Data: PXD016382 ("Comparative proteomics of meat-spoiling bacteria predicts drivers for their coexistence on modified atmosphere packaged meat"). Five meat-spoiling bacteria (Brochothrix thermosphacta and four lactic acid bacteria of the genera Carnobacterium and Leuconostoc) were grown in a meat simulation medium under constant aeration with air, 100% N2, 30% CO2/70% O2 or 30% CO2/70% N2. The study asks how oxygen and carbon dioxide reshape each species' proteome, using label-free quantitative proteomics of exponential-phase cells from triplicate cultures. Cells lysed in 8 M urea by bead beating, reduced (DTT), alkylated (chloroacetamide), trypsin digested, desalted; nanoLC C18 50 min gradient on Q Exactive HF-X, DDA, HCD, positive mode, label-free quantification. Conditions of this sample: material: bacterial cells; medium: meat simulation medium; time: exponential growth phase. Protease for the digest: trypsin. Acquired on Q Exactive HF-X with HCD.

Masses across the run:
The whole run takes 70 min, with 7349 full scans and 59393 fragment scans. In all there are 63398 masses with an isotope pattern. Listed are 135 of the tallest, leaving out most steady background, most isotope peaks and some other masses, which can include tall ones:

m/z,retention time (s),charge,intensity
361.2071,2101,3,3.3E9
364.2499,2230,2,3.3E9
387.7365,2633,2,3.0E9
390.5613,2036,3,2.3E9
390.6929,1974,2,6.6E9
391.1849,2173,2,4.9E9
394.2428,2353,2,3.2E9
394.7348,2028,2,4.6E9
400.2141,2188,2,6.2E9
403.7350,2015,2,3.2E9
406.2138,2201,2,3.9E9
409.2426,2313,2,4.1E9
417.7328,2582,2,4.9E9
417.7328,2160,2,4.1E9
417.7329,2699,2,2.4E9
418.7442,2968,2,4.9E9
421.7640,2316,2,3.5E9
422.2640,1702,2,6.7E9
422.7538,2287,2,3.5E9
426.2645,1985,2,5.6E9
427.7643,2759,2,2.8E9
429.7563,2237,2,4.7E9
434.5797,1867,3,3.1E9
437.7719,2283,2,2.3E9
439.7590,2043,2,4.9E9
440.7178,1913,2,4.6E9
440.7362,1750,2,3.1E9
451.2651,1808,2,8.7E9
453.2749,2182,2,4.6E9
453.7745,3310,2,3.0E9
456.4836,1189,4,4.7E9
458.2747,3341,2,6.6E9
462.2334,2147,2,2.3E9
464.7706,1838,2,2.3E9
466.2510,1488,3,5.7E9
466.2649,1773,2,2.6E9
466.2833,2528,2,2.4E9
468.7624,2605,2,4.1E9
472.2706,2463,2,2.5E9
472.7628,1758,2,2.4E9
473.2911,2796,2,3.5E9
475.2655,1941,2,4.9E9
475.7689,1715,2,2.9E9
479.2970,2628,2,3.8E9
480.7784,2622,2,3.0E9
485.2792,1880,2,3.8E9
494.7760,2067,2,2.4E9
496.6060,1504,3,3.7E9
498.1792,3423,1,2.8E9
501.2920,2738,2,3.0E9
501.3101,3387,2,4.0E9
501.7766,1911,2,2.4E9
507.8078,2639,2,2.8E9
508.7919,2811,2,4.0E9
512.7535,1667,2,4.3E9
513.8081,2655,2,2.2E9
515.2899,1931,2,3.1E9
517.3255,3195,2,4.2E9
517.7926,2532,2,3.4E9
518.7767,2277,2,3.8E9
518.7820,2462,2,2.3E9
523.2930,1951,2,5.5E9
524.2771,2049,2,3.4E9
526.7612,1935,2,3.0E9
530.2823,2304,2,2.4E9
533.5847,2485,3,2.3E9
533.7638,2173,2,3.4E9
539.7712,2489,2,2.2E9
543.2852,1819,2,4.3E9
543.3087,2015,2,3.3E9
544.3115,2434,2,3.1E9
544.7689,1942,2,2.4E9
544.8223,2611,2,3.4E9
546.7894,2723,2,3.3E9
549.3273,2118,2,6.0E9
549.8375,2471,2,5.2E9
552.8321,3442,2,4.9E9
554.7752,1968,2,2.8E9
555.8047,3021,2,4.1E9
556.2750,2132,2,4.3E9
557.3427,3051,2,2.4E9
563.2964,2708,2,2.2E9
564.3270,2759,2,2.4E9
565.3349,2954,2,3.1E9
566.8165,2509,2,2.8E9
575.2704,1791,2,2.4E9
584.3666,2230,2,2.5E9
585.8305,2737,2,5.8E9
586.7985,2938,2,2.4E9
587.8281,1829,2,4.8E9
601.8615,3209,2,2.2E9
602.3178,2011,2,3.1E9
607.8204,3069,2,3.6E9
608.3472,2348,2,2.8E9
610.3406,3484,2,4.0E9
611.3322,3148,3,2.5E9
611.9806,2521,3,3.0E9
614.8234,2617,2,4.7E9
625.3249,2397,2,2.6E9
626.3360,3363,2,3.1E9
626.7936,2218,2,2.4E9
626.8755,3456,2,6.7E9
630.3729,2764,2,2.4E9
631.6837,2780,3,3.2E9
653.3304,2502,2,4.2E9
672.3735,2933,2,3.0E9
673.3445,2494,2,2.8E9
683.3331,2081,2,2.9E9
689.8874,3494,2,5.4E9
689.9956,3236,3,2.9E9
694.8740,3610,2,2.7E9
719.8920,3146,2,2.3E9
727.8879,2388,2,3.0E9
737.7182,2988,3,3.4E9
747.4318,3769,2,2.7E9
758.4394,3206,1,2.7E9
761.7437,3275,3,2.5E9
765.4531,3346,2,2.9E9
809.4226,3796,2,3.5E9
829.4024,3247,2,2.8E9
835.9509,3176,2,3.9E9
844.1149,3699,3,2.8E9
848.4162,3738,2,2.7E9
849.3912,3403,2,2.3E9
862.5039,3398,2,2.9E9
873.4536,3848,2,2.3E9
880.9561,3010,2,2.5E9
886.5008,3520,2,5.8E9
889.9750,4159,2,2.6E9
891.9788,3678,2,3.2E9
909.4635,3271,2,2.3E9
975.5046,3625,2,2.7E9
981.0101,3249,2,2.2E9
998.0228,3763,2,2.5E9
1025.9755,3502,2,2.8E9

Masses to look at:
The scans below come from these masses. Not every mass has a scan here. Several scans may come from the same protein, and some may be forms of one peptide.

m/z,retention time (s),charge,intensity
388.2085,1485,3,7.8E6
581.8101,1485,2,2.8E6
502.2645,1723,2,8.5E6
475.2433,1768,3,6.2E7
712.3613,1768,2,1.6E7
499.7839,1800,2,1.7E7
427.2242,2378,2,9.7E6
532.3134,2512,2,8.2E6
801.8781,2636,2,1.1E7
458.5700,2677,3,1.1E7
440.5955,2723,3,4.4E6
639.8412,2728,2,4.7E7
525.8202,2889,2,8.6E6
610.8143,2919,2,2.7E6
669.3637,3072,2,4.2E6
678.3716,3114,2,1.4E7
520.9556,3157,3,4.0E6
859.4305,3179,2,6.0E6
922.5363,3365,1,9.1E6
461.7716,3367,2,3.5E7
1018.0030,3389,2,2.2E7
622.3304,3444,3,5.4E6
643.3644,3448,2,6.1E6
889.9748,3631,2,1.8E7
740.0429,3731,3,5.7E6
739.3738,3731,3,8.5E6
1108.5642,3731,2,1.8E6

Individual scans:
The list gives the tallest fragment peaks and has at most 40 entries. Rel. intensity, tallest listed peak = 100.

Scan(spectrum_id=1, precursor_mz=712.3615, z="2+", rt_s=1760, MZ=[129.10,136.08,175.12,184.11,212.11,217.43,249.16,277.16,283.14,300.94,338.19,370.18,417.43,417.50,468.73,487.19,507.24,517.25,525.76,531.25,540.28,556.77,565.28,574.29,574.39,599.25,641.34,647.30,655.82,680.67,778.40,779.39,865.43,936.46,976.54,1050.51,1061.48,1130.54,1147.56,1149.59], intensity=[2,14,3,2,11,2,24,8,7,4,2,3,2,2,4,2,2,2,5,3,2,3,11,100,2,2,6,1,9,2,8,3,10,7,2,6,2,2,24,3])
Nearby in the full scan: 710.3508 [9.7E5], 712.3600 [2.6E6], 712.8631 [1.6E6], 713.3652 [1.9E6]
Annotation:
175.12	y1+ +R
338.19	y2+ +Y
540.28	y4+ +TT
641.34	y5+ +T
778.40	y6+ +H
865.43	y7+ +S
936.46	y8+ +A
468.73	y8++
1050.51	y9+ +N
525.76	y9++
1147.56	y10+ +P
574.29	y10++
655.82	y11++ +Y
277.16	b2+ +LY
517.25	y9-NH3++
1130.54	y10-NH3+
565.28	y10-H2O++
647.30	y11-NH3++
249.16	a2+
184.11	int. PN-CO
212.11	int. PN
283.14	int. PNA
370.18	int. PNAS
507.24	int. PNASH
136.08	imm. Y
Peptide: LYPNASHTTTYR 0.99
Protein: Transcriptional repressor (KIJ12_04395, A0A9Q3SXX9)

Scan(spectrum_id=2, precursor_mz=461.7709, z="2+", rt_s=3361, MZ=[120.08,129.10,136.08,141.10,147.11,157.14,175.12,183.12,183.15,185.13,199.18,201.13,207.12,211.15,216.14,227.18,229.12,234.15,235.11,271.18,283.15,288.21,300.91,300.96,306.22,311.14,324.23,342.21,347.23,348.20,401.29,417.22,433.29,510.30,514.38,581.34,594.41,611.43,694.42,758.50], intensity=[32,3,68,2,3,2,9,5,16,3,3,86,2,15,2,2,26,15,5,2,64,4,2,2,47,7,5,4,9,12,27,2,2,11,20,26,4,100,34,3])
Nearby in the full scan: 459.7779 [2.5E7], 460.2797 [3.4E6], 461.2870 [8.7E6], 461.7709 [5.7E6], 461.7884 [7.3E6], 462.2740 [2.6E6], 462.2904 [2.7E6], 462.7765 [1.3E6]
Annotation:
147.11	y1+ +K
234.15	y2+ +S
347.23	y3+ +L
510.30	y4+ +Y
581.34	y5+ +A
694.42	y6+ +L
229.12	b2+ +DL
342.21	b3+ +L
129.10	y1-H2O+
216.14	y2-H2O+
201.13	a2+
157.14	int. LA-CO
185.13	int. LA
199.18	int. LL-CO
207.12	int. AY-CO
227.18	int. LL
235.11	int. AY
348.20	int. LAY
136.08	imm. Y
Peptide: DLLAYLSK 0.99
Protein: Transcriptional repressor (KIJ12_04395, A0A9Q3SXX9)

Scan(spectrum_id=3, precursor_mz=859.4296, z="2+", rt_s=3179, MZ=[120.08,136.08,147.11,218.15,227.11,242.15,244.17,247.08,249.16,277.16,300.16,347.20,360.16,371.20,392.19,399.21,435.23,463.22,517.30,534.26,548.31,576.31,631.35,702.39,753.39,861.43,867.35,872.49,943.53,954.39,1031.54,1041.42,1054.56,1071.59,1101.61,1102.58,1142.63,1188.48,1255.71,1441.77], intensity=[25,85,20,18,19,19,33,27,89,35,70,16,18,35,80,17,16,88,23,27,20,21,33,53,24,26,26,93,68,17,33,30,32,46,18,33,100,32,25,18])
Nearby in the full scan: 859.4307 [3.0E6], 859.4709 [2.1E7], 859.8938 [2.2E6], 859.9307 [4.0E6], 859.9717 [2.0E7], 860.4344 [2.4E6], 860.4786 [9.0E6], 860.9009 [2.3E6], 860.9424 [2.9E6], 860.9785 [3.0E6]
Annotation:
147.11	y1+ +K
861.43	y7+
1031.54	y9+ +GI
1102.58	y10+ +A
247.08	b2+ +MD
360.16	b3+ +L
Peptide: MDLQQAGILEDDIEK 0.90
Protein: Regulatory protein RecX (recX, A0A9Q3SXF8)

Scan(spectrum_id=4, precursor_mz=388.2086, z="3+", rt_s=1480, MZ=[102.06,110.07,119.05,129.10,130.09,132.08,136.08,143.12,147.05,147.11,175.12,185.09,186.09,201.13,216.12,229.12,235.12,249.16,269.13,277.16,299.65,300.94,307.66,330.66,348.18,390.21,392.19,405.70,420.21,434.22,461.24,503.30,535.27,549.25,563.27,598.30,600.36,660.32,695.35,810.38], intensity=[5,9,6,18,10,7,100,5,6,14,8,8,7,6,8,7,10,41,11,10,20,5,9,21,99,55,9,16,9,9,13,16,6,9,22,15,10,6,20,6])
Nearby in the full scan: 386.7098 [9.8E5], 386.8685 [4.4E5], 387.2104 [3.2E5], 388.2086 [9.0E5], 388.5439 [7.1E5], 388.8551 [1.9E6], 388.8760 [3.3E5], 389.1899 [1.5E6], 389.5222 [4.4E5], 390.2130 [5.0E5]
Annotation:
175.12	y1+ +R
390.21	y3+ +SQ
503.30	y4+ +L
600.36	y5+ +P
434.22	b3+ +YRN
563.27	b4+ +E
660.32	b5+ +P
330.66	b5++
535.27	a4+
102.06	imm. E
136.08	imm. Y
Peptide: YRNEPLSQR 0.99
Protein: Regulatory protein RecX (recX, A0A9Q3SXF8)

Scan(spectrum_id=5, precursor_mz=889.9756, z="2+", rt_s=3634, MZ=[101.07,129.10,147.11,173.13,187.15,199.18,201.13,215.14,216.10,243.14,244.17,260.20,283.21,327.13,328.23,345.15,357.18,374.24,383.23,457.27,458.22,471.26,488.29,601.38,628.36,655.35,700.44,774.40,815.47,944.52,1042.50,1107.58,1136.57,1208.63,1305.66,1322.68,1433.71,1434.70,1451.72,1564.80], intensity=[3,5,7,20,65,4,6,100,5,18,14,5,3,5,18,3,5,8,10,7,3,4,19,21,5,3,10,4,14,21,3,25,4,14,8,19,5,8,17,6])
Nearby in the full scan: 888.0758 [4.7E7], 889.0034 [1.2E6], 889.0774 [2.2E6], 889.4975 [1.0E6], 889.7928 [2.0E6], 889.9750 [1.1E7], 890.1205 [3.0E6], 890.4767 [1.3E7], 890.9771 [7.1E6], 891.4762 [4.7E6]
Annotation:
147.11	y1+ +K
260.20	y2+ +L
374.24	y3+ +N
488.29	y4+ +N
601.38	y5+ +L
700.44	y6+ +V
815.47	y7+ +D
944.52	y8+ +E
1107.58	y9+ +Y
1208.63	y10+ +T
1322.68	y11+ +N
1451.72	y12+ +E
1564.80	y13+ +I
215.14	b2+ +TL
328.23	b3+ +I
457.27	b4+ +E
129.10	y1-H2O+
471.26	y4-NH3+
1305.66	y11-NH3+
1433.71	y12-H2O+
1434.70	y12-NH3+
774.40	y13-NH3++
187.15	a2+
216.10	int. NT
243.14	int. IE
327.13	int. ENT-H2O
345.15	int. ENT
Peptide: TLIENTYEDVLNNLK 0.99
Protein: Nuclear transport factor 2 family protein (C122C_0711, A0ABM9V595)

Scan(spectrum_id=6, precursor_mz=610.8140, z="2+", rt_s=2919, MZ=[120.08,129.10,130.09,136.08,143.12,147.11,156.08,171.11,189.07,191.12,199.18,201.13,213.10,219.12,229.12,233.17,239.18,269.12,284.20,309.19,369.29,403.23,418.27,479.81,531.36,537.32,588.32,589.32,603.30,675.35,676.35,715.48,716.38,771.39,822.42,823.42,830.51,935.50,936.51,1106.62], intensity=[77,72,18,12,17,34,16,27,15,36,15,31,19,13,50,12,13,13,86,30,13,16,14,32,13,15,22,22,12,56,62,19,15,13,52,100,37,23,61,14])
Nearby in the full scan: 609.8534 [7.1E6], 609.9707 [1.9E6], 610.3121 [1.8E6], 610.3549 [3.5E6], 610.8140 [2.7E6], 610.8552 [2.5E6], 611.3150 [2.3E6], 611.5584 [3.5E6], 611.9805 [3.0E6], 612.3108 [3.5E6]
Annotation:
156.08	y1+ +H
213.10	y2+ +G
603.30	y5+ +NYL
716.38	y6+ +I
219.12	b2+ +AF
191.12	a2+
120.08	imm. F
136.08	imm. Y
Peptide: AFNTAINYLGH 0.75
Protein: Regulatory protein RecX (recX, A0A9Q3SXF8), if the peptide is right

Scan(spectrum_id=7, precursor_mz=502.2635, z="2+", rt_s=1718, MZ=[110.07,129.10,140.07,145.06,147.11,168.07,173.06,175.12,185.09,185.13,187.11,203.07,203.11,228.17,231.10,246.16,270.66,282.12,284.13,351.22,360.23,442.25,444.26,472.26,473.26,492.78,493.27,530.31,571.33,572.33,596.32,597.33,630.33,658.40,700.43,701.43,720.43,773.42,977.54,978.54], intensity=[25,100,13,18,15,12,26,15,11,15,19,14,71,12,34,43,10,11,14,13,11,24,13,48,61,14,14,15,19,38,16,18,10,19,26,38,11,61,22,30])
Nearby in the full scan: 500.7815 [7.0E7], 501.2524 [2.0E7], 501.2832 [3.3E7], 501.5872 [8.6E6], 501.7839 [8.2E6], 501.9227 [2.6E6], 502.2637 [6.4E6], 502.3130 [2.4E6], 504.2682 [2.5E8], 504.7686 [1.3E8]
Annotation:
147.11	y1+ +K
360.23	y3+ +NV
658.40	y6+ +GQL
773.42	y7+ +D
231.10	b2+ +TE
129.10	y1-H2O+
228.17	y2-H2O+
203.11	a2+
Peptide: TEDGQLNVK 0.99
Protein: Transcriptional repressor (KIJ12_04395, A0A9Q3SXX9)

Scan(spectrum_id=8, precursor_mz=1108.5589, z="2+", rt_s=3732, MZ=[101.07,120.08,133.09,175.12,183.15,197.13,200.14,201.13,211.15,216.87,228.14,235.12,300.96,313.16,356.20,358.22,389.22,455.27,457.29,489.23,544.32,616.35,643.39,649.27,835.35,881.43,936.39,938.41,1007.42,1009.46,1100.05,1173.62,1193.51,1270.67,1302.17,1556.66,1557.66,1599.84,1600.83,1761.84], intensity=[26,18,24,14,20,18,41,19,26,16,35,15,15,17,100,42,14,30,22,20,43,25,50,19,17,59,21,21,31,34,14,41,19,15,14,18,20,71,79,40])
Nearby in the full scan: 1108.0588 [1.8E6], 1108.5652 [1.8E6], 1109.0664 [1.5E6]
Annotation:
389.22	y3+ +NQK
616.35	y5+ +VQ
1761.84	y14+
881.43	y14++
228.14	b2+ +NI
356.20	b3+ +Q
455.27	b4+ +V
200.14	a2+
1100.05	p-NH3++
101.07	imm. Q
120.08	imm. F
Peptide: NIQVPHFLEEMFDVQNQK 0.90
Protein: Nuclear transport factor 2 family protein (C122C_0711, A0ABM9V595)

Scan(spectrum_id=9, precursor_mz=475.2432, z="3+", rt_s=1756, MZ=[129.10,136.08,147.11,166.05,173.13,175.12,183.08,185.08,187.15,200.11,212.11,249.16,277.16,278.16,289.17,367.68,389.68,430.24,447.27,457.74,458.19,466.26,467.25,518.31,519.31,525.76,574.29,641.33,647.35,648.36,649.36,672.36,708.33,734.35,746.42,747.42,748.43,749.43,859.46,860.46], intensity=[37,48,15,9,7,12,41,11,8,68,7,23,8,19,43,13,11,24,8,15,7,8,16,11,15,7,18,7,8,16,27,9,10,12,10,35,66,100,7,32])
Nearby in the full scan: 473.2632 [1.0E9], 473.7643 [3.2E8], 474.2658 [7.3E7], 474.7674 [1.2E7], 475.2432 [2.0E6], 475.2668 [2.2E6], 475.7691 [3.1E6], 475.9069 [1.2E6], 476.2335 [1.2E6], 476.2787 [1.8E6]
The same neutral mass as scan 1, at another charge and at about the same time. Recurring here: that scan's y1+, y5+, y9++ and y10++.
Annotation:
175.12	y1+ +R
641.33	y5+
525.76	y9++
574.29	y10++ +P
249.16	a2+
136.08	imm. Y
Peptide: LYPNASHTTTYR 0.90
Protein: Transcriptional repressor (KIJ12_04395, A0A9Q3SXX9)

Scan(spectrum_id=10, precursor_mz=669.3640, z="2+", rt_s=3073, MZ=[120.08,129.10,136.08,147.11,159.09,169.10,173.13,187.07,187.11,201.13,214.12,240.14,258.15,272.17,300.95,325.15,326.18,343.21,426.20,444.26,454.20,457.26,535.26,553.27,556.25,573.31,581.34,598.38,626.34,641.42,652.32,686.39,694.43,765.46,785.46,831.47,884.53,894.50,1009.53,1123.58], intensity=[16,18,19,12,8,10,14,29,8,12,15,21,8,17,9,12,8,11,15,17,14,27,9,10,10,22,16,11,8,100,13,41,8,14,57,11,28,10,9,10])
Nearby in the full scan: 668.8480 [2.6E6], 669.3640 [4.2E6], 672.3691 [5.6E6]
Annotation:
272.17	y2+ +PR
343.21	y3+ +A
444.26	y4+ +T
573.31	y5+ +E
686.39	y6+ +L
785.46	y7+ +V
884.53	y8+ +V
325.15	b4+
454.20	b5+ +E
553.27	b6+ +V
535.26	b6-H2O+
240.14	a3+
426.20	a5+
Peptide: N(-17.03)GIGEVVLETAPR 0.70
Protein: Nucleoside hydrolase (C122C_0865, A0A9Q3XT77), if the peptide is right

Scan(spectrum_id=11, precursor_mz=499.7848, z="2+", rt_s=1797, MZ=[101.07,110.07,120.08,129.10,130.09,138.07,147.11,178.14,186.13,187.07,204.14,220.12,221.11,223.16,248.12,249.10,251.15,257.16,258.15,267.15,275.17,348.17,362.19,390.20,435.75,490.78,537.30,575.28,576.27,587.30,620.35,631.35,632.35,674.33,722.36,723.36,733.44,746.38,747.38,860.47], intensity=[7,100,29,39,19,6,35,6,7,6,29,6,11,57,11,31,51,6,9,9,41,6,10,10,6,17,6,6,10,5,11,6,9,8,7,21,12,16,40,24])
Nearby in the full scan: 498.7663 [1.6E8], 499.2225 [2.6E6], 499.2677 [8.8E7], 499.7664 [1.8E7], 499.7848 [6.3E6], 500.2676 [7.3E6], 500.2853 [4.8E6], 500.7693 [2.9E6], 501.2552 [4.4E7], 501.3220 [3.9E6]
Annotation:
147.11	y1+ +K
275.17	y2+ +Q
620.35	y5+ +MTL
733.44	y6+ +I
435.75	y7++ +H
129.10	y1-H2O+
130.09	y1-NH3+
257.16	y2-H2O+
258.15	y2-NH3+
248.12	b2-H2O+
249.10	b2-NH3+
362.19	b3-NH3+
101.07	a1+
490.78	p-H2O++
110.07	imm. H
Peptide: QHIMTLQK 0.99
Protein: Nuclear transport factor 2 family protein (C122C_0711, A0ABM9V595)
Probably co-isolated: HLDGLADAGK (2+), giving y2+ 204.14, b2+ 251.15, y4+ 390.20, y7+ 631.35, b7+ 722.36, y8+ 746.38

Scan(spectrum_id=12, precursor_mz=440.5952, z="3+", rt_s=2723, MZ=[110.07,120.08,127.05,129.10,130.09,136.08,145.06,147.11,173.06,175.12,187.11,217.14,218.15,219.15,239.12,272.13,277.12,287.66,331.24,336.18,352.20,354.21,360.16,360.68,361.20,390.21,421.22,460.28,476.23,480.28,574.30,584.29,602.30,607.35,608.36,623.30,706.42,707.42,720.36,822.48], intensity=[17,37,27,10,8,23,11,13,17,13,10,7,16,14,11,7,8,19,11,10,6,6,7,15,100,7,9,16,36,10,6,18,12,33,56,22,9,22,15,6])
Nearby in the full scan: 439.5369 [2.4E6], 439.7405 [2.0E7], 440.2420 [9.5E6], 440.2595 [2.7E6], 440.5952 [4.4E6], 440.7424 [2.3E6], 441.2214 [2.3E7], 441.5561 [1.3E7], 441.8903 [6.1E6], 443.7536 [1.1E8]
Annotation:
147.11	y1+ +K
822.48	y7+
480.28	y8++ +H
130.09	y1-NH3+
219.15	a2+
110.07	imm. H
120.08	imm. F
136.08	imm. Y
Peptide: VFLHYVVNVTK as its M+1 isotope 0.55
Protein: Nuclear transport factor 2 family protein (C122C_0711, A0ABM9V595), if the peptide is right

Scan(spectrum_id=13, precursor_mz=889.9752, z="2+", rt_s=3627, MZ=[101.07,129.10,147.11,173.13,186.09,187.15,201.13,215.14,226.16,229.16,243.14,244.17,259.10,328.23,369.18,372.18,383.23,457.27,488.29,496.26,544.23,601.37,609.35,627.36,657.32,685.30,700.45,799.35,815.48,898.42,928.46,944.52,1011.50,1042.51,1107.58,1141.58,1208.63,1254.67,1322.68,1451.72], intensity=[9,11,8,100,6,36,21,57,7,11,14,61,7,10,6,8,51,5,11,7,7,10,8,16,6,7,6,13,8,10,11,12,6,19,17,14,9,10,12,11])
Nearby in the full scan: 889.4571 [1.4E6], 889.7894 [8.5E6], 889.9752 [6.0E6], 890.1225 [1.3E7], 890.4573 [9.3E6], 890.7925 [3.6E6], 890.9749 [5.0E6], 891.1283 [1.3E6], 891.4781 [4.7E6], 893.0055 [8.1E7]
Same precursor as scan 5 and at about the same time. The peaks in common include that scan's y5+, y6+, y7+, y8+, y9+, y10+, y11+ and y12+.
Annotation:
147.11	y1+ +K
488.29	y4+ +NNL
601.37	y5+ +L
700.45	y6+ +V
815.48	y7+ +D
944.52	y8+ +E
1107.58	y9+ +Y
1208.63	y10+ +T
1322.68	y11+ +N
1451.72	y12+ +E
215.14	b2+ +TL
328.23	b3+ +I
457.27	b4+ +E
129.10	y1-H2O+
187.15	a2+
Peptide: TLIENTYEDVLNNLK 0.99
Protein: Nuclear transport factor 2 family protein (C122C_0711, A0ABM9V595)

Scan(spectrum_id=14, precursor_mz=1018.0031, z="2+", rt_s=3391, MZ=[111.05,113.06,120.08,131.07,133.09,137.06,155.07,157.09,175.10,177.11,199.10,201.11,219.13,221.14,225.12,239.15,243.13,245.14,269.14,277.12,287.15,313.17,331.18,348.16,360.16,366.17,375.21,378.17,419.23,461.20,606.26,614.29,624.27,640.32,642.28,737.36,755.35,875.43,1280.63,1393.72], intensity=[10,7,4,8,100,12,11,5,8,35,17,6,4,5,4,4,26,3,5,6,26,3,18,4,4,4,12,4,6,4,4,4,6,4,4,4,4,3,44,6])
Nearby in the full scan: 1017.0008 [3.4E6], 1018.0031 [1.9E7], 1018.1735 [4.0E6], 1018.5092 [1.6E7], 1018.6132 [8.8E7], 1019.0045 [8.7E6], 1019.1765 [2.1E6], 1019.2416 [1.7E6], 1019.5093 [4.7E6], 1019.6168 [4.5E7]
Annotation:
640.32	y5+
1393.72	y12+
277.12	b2+ +FE
378.17	b3+ +T
642.28	b5+ +TY
755.35	b6+ +I
1280.63	b11+
360.16	b3-H2O+
461.20	b4-H2O+
624.27	b5-H2O+
737.36	b6-H2O+
614.29	a5+
348.16	int. TTY-H2O
366.17	int. TTY
120.08	imm. F
Peptide: FETTYIPVTEVDAYMQK 0.90
Protein: Transcriptional repressor (KIJ12_04395, A0A9Q3SXX9)

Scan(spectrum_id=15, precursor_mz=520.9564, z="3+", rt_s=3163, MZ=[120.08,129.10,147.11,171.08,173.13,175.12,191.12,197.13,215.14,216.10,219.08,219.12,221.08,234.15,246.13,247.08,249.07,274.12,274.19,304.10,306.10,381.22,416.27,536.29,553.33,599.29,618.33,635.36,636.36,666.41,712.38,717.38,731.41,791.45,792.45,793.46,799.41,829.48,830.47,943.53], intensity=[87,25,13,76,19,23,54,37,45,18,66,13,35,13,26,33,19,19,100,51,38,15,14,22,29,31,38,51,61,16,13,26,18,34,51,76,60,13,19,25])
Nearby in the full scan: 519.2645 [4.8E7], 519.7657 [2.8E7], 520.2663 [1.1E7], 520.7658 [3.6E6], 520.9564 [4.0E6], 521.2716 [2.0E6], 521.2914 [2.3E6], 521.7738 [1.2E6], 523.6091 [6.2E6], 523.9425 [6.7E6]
Annotation:
175.12	y1+ +R
553.33	y5+
666.41	y6+ +L
829.48	y7+ +Y
943.53	y8+ +N
219.12	b2+ +AF
618.33	b6+
191.12	a2+
120.08	imm. F
Peptide: AFNTAINYLGHALR 0.90
Protein: Regulatory protein RecX (recX, A0A9Q3SXF8)

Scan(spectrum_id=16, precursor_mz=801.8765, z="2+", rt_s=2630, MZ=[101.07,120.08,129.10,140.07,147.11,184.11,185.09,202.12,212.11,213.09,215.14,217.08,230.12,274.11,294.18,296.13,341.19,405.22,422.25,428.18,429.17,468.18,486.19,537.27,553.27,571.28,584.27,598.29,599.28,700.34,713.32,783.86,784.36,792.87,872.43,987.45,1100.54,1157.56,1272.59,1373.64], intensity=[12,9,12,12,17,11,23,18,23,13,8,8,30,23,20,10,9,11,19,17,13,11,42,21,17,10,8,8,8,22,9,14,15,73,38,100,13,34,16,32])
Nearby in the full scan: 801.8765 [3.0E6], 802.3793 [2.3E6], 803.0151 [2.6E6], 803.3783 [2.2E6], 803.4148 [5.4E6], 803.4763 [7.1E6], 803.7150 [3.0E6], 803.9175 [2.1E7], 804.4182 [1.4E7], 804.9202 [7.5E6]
Annotation:
147.11	y1+ +K
294.18	y2+ +F
422.25	y3+ +Q
537.27	y4+ +D
700.34	y5+ +Y
872.43	y7+ +AT
987.45	y8+ +D
1100.54	y9+ +I
1157.56	y10+ +G
1272.59	y11+ +D
1373.64	y12+ +T
230.12	b2+ +QT
129.10	y1-H2O+
405.22	y3-NH3+
212.11	b2-H2O+
213.09	b2-NH3+
428.18	b4-H2O+
429.17	b4-NH3+
486.19	b5-NH3+
598.29	b6-H2O+
599.28	b6-NH3+
713.32	b7-H2O+
784.36	b8-H2O+
101.07	a1+
202.12	a2+
792.87	p-H2O++
217.08	int. TD
274.11	int. TDG
120.08	imm. F
Peptide: QTTDGIDATYDQFK 0.99
Protein: Nuclear transport factor 2 family protein (C122C_0711, A0ABM9V595)

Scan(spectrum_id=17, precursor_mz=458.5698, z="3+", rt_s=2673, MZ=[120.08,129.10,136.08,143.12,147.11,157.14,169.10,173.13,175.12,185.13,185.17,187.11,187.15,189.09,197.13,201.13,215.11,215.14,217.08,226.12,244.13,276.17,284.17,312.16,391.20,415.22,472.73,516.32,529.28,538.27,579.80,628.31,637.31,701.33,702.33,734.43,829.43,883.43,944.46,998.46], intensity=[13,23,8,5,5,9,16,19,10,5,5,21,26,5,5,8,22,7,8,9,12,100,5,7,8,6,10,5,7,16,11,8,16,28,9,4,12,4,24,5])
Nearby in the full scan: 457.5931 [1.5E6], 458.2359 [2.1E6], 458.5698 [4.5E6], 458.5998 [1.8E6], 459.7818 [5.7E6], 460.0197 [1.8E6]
Annotation:
175.12	y1+ +R
276.17	y2+ +T
391.20	y3+ +D
538.27	y4+ +F
701.33	y5+ +Y
829.43	y6+ +K
415.22	y6++
944.46	y7+ +D
472.73	y7++
529.28	y8++ +I
579.80	y9++ +T
637.31	y10++ +D
215.11	b2+ +VD
628.31	y10-H2O++
187.11	a2+
187.15	int. TI-CO
189.09	int. DT-CO
197.13	int. TI-H2O
215.14	int. TI
217.08	int. DT
244.13	int. DK
120.08	imm. F
136.08	imm. Y
Peptide: VDTIDKYFDTR as its M+1 isotope 0.99
Protein: Nuclear transport factor 2 family protein (C122C_0711, A0ABM9V595)

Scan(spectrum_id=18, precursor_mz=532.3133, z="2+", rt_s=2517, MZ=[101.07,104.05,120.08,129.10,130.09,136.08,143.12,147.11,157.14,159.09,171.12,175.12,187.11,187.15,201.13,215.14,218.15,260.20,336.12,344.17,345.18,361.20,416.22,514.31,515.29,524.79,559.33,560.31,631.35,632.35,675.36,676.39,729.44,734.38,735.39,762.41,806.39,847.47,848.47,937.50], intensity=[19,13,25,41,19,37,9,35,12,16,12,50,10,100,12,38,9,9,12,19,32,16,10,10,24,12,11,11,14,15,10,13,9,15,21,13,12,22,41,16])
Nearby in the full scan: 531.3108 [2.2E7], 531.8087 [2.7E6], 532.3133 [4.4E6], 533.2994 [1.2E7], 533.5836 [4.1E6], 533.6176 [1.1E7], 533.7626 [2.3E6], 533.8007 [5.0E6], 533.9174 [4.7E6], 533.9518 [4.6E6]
Annotation:
147.11	y1+ +K
218.15	y2+ +A
130.09	y1-NH3+
201.13	y2-NH3+
104.05	imm. M
Peptide: KGLM(+15.99)GMVLAK 0.45 / KGLMGM(+15.99)VLAK 0.15
Localization is not certain.
Protein: Tetratricopeptide repeat protein (CKN69_11425, A0A7Z8CXN6, Carnobacterium divergens), if the peptide is right

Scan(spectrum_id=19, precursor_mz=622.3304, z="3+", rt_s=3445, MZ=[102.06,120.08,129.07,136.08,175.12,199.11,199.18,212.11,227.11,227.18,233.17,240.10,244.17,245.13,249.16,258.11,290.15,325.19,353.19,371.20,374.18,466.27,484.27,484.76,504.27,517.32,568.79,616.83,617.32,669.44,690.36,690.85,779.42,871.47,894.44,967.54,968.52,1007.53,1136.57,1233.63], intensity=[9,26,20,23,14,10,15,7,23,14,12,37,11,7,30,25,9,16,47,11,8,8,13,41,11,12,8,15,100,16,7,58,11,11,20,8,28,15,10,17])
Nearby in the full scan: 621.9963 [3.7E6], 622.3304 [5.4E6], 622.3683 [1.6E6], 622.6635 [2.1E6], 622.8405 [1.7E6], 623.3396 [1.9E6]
Annotation:
244.17	y2+ +PK
258.11	b3+ +DAA
371.20	b4+ +I
240.10	b3-H2O+
353.19	b4-H2O+
102.06	imm. E
136.08	imm. Y
Peptide: DAAIM(+15.99)LGQSYLALEQPK as its M+1 isotope 0.25
Protein: Tetratricopeptide repeat protein (CKN69_11425, A0A7Z8CXN6, Carnobacterium divergens), if the peptide is right

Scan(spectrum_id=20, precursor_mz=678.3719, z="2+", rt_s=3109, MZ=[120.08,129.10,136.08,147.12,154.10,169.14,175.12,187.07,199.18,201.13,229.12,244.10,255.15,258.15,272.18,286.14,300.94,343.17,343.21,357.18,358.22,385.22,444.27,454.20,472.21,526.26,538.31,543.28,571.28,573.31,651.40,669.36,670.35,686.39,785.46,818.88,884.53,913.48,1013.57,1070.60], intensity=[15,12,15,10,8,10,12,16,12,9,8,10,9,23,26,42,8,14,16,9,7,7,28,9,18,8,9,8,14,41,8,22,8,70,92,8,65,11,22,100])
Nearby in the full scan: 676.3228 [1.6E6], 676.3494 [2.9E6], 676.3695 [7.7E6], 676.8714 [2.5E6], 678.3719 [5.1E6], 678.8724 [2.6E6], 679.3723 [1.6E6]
Annotation:
175.12	y1+ +R
272.18	y2+ +P
343.21	y3+ +A
573.31	y5+ +ET
686.39	y6+ +L
785.46	y7+ +V
884.53	y8+ +V
1013.57	y9+ +E
1070.60	y10+ +G
286.14	b3+ +N(+0.98)GI
343.17	b4+ +G
472.21	b5+ +E
571.28	b6+ +V
670.35	b7+ +V
255.15	y2-NH3+
454.20	b5-H2O+
258.15	a3+
543.28	a6+
187.07	int. GE
201.13	int. EV-CO
229.12	int. EV
385.22	int. GEVV
Peptide: N(+0.98)GIGEVVLETAPR 0.98
Protein: Nucleoside hydrolase (C122C_0865, A0A9Q3XT77)

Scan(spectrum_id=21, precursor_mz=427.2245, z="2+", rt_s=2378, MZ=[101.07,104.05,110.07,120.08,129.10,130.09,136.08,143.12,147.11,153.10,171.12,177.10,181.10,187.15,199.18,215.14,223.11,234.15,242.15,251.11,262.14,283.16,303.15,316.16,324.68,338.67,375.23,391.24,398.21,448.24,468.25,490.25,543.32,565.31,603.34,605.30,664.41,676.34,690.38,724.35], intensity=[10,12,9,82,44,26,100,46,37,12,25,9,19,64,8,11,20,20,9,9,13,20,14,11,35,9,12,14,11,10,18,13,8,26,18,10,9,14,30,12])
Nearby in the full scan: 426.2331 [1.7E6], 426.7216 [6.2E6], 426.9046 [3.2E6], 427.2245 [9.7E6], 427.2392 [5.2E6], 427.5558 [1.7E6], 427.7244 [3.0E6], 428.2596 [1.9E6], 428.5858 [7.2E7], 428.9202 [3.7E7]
Annotation:
147.11	y1+ +K
262.14	y2+ +D
375.23	y3+ +L
490.25	y4+ +D
603.34	y5+ +I
690.38	y6+ +S
251.11	b2+ +YS
129.10	y1-H2O+
130.09	y1-NH3+
223.11	a2+
316.16	int. SID
136.08	imm. Y
Peptide: YSIDLDK 0.99
Protein: Regulatory protein RecX (recX, A0A9Q3SXF8)

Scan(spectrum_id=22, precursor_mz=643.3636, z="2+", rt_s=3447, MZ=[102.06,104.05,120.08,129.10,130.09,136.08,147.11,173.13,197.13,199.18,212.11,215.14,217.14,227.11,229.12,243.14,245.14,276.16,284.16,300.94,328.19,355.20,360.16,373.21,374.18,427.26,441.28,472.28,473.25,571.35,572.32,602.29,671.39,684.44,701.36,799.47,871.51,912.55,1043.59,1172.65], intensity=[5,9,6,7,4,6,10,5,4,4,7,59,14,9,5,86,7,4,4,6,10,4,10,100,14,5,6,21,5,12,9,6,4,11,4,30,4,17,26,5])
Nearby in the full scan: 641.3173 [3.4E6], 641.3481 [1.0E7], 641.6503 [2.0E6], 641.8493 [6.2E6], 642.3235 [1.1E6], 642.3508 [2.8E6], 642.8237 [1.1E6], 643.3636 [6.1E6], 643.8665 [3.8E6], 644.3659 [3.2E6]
Annotation:
147.11	y1+ +K
276.16	y2+ +E
373.21	y3+ +P
472.28	y4+ +V
571.35	y5+ +V
684.44	y6+ +I
799.47	y7+ +D
912.55	y8+ +I
1043.59	y9+ +M
1172.65	y10+ +E
243.14	b2+ +LE
374.18	b3+ +M
602.29	b5+ +ID
129.10	y1-H2O+
130.09	y1-NH3+
355.20	y3-H2O+
215.14	a2+
197.13	int. VP
217.14	int. MI-CO
227.11	int. PE
229.12	int. ID
245.14	int. MI
328.19	int. DIV
360.16	int. MID
427.26	int. DIVV
441.28	int. IDIV
473.25	int. MIDI
102.06	imm. E
104.05	imm. M
Peptide: LEMIDIVVPEK 0.40 / LEIMDIVVPEK 0.35
The peaks leave doubt about the order of one residue pair.

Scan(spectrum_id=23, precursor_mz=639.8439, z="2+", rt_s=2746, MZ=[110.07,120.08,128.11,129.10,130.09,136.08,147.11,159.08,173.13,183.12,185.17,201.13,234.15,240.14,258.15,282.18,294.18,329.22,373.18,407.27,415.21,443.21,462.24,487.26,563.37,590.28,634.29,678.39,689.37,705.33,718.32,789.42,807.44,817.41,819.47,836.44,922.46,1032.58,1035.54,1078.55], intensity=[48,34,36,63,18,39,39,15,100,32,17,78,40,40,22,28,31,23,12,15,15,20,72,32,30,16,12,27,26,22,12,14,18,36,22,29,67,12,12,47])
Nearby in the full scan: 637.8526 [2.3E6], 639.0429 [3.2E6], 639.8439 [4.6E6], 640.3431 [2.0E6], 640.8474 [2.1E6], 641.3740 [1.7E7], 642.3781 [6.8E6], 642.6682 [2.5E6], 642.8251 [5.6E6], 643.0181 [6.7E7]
Annotation: no assignments
Peptide: unknown

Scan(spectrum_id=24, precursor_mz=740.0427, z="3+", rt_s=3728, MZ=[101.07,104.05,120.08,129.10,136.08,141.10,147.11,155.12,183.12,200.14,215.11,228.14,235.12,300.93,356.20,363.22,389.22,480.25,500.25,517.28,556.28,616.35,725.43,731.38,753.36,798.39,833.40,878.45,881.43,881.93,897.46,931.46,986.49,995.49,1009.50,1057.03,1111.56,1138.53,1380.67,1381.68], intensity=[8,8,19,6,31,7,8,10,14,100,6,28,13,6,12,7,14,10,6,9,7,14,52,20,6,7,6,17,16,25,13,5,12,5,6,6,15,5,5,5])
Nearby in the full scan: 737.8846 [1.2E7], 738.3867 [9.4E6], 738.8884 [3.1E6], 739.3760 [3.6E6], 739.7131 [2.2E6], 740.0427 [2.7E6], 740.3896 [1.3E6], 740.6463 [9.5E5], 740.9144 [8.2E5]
Annotation:
147.11	y1+ +K
389.22	y3+ +NQ
517.28	y4+ +Q
616.35	y5+ +V
731.38	y6+ +D
878.45	y7+ +F
1009.50	y8+ +M
1138.53	y9+ +E
1380.67	y11+ +LE
881.43	y14++ +PHF
228.14	b2+ +NI
356.20	b3+ +Q
129.10	y1-H2O+
500.25	y4-NH3+
986.49	y16-NH3++
200.14	a2+
215.11	int. DV
235.12	int. PH
753.36	int. PHFLEE
101.07	imm. Q
104.05	imm. M
120.08	imm. F
881.93	y14++ iso1
1381.68	y11+ iso1
Peptide: NIQVPHFLEEMFDVQNQK as its M+2 isotope 0.99
Protein: Nuclear transport factor 2 family protein (C122C_0711, A0ABM9V595)

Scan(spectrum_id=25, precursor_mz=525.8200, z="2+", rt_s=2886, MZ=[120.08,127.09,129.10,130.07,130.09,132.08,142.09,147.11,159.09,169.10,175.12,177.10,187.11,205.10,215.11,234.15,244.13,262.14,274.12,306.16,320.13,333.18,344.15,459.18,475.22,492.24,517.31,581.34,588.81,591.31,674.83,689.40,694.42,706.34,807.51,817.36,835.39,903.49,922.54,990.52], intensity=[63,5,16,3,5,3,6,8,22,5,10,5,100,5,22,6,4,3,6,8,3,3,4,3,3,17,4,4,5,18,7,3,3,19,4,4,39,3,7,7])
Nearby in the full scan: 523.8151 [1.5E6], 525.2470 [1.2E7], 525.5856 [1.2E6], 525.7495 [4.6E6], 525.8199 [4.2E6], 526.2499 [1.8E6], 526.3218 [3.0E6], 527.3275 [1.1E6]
Relative to scan 2, this peptide measures about 128.10 Da heavier. Recurring here: that scan's y1+, y2+, y5+ and y6+.
Annotation:
147.11	y1+ +K
234.15	y2+ +S
581.34	y5+ +AYL
694.42	y6+ +L
807.51	y7+ +L
922.54	y8+ +D
244.13	b2+ +KD
129.10	y1-H2O+
130.09	y1-NH3+
517.31	p-NH3++
Peptide: KDLLAYLSK 0.90
Protein: Transcriptional repressor (KIJ12_04395, A0A9Q3SXX9)
Probably co-isolated: DVEDVWMR (2+), giving y1+ 175.12, b2+ 215.11, y2+ 306.16, b3+ 344.15, b4+ 459.18, y3+ 492.24, y4+ 591.31, y5+ 706.34, y6+ 835.39

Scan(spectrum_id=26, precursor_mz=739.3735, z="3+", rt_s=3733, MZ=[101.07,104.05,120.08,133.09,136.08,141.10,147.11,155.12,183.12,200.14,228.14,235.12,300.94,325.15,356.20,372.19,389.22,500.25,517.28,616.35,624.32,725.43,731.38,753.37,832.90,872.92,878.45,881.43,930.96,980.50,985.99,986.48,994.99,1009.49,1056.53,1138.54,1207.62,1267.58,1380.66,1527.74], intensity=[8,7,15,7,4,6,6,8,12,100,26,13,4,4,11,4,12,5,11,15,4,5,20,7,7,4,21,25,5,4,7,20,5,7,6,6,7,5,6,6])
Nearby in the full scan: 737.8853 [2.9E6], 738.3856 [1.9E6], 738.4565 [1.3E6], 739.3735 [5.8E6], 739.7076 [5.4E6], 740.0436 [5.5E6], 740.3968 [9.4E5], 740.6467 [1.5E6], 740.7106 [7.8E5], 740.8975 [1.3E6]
The same neutral mass as scan 8, in a different charge state and at about the same time. Recurring here: scan 8's b2+, b3+, y3+, y5+ and y14++.
Annotation:
147.11	y1+ +K
389.22	y3+ +NQ
517.28	y4+ +Q
616.35	y5+ +V
731.38	y6+ +D
878.45	y7+ +F
1009.49	y8+ +M
1138.54	y9+ +E
1267.58	y10+ +E
1380.66	y11+ +L
1527.74	y12+ +F
832.90	y13++ +H
881.43	y14++ +P
930.96	y15++ +V
994.99	y16++ +Q
228.14	b2+ +NI
356.20	b3+ +Q
1207.62	b10+
372.19	y3-NH3+
500.25	y4-NH3+
872.92	y14-NH3++
985.99	y16-H2O++
986.48	y16-NH3++
200.14	a2+
235.12	int. PH
624.32	int. PHFLE
753.37	int. PHFLEE
101.07	imm. Q
104.05	imm. M
120.08	imm. F
Peptide: NIQVPHFLEEMFDVQNQK 0.99
Protein: Nuclear transport factor 2 family protein (C122C_0711, A0ABM9V595)

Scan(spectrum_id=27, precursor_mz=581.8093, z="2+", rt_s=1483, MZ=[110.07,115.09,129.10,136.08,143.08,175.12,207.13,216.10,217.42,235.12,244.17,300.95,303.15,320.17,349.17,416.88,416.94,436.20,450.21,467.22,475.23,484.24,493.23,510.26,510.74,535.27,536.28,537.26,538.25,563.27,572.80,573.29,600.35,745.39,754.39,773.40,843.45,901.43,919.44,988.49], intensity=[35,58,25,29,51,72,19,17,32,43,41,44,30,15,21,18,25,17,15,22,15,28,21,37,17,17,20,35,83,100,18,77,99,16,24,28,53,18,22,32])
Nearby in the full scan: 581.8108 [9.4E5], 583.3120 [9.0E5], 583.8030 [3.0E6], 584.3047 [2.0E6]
The same neutral mass as scan 4, in a different charge state and at about the same time. Shared peaks include scan 4's b4+, y1+ and y5+.
Annotation:
175.12	y1+ +R
600.35	y5+
843.45	y7+ +NE
320.17	b2+ +YR
563.27	b4+ +NE
773.40	b6+ +PL
988.49	b8+ +SQ
303.15	b2-NH3+
572.80	p-H2O++
573.29	p-NH3++
136.08	imm. Y
Peptide: YRNEPLSQR 0.95
Protein: Regulatory protein RecX (recX, A0A9Q3SXF8)

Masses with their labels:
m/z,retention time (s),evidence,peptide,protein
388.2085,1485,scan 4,YRNEPLSQR,recX
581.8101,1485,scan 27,YRNEPLSQR,recX
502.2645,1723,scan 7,TEDGQLNVK,Transcriptional repressor (A0A9Q3SXX9)
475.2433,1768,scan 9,LYPNASHTTTYR,Transcriptional repressor (A0A9Q3SXX9)
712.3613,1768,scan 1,LYPNASHTTTYR,Transcriptional repressor (A0A9Q3SXX9)
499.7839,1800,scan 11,QHIMTLQK,Nuclear transport factor 2 family protein (A0ABM9V595)
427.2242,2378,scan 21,YSIDLDK,recX
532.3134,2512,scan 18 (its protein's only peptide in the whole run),KGLM(+15.99)GMVLAK (only a guess),"Tetratricopeptide repeat protein (A0A7Z8CXN6), if the peptide is right (rests on one peptide)"
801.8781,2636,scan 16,QTTDGIDATYDQFK,Nuclear transport factor 2 family protein (A0ABM9V595)
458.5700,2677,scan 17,VDTIDKYFDTR as its M+1 isotope,Nuclear transport factor 2 family protein (A0ABM9V595)
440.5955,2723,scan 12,VFLHYVVNVTK as its M+1 isotope (uncertain),"Nuclear transport factor 2 family protein (A0ABM9V595), if the peptide is right"
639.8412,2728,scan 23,unknown,-
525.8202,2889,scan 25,KDLLAYLSK,Transcriptional repressor (A0A9Q3SXX9)
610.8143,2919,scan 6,AFNTAINYLGH (uncertain),"recX, if the peptide is right"
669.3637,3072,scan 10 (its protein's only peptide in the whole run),N(-17.03)GIGEVVLETAPR (uncertain),"Nucleoside hydrolase (A0A9Q3XT77), if the peptide is right (rests on one peptide)"
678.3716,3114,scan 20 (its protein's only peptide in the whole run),N(+0.98)GIGEVVLETAPR,Nucleoside hydrolase (A0A9Q3XT77) (rests on one peptide)
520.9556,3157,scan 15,AFNTAINYLGHALR,recX
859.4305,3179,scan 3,MDLQQAGILEDDIEK,recX
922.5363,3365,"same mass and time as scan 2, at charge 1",DLLAYLSK,Transcriptional repressor (A0A9Q3SXX9)
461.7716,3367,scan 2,DLLAYLSK,Transcriptional repressor (A0A9Q3SXX9)
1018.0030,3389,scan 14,FETTYIPVTEVDAYMQK,Transcriptional repressor (A0A9Q3SXX9)
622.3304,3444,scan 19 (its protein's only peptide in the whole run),DAAIM(+15.99)LGQSYLALEQPK as its M+1 isotope (only a guess),"Tetratricopeptide repeat protein (A0A7Z8CXN6), if the peptide is right (rests on one peptide)"
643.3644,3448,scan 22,LEMIDIVVPEK (only a guess),-
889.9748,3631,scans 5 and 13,TLIENTYEDVLNNLK,Nuclear transport factor 2 family protein (A0ABM9V595)
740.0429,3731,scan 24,NIQVPHFLEEMFDVQNQK as its M+2 isotope,Nuclear transport factor 2 family protein (A0ABM9V595)
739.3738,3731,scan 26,NIQVPHFLEEMFDVQNQK,Nuclear transport factor 2 family protein (A0ABM9V595)
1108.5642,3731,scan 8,NIQVPHFLEEMFDVQNQK,Nuclear transport factor 2 family protein (A0ABM9V595)

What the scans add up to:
- Scans 1, 2, 7, 9, 14 and 25: 5 peptides of Transcriptional repressor (KIJ12_04395, A0A9Q3SXX9). These scans cover residues 33-70 and 85-93 of its 154 residues.
- Scans 3, 4, 15, 21 and 27: 4 peptides of Regulatory protein RecX (recX, A0A9Q3SXF8). These scans cover residues 16-22, 61-74, 132-146 and 228-236 of its 265 residues. Scan 6 may belong here too.
- Scans 5, 8, 11, 13, 16, 17, 24 and 26: 5 peptides of Nuclear transport factor 2 family protein (C122C_0711, A0ABM9V595). These scans cover residues 8-33, 36-57 and 61-78 of its 138 residues. Scan 12 may belong here too.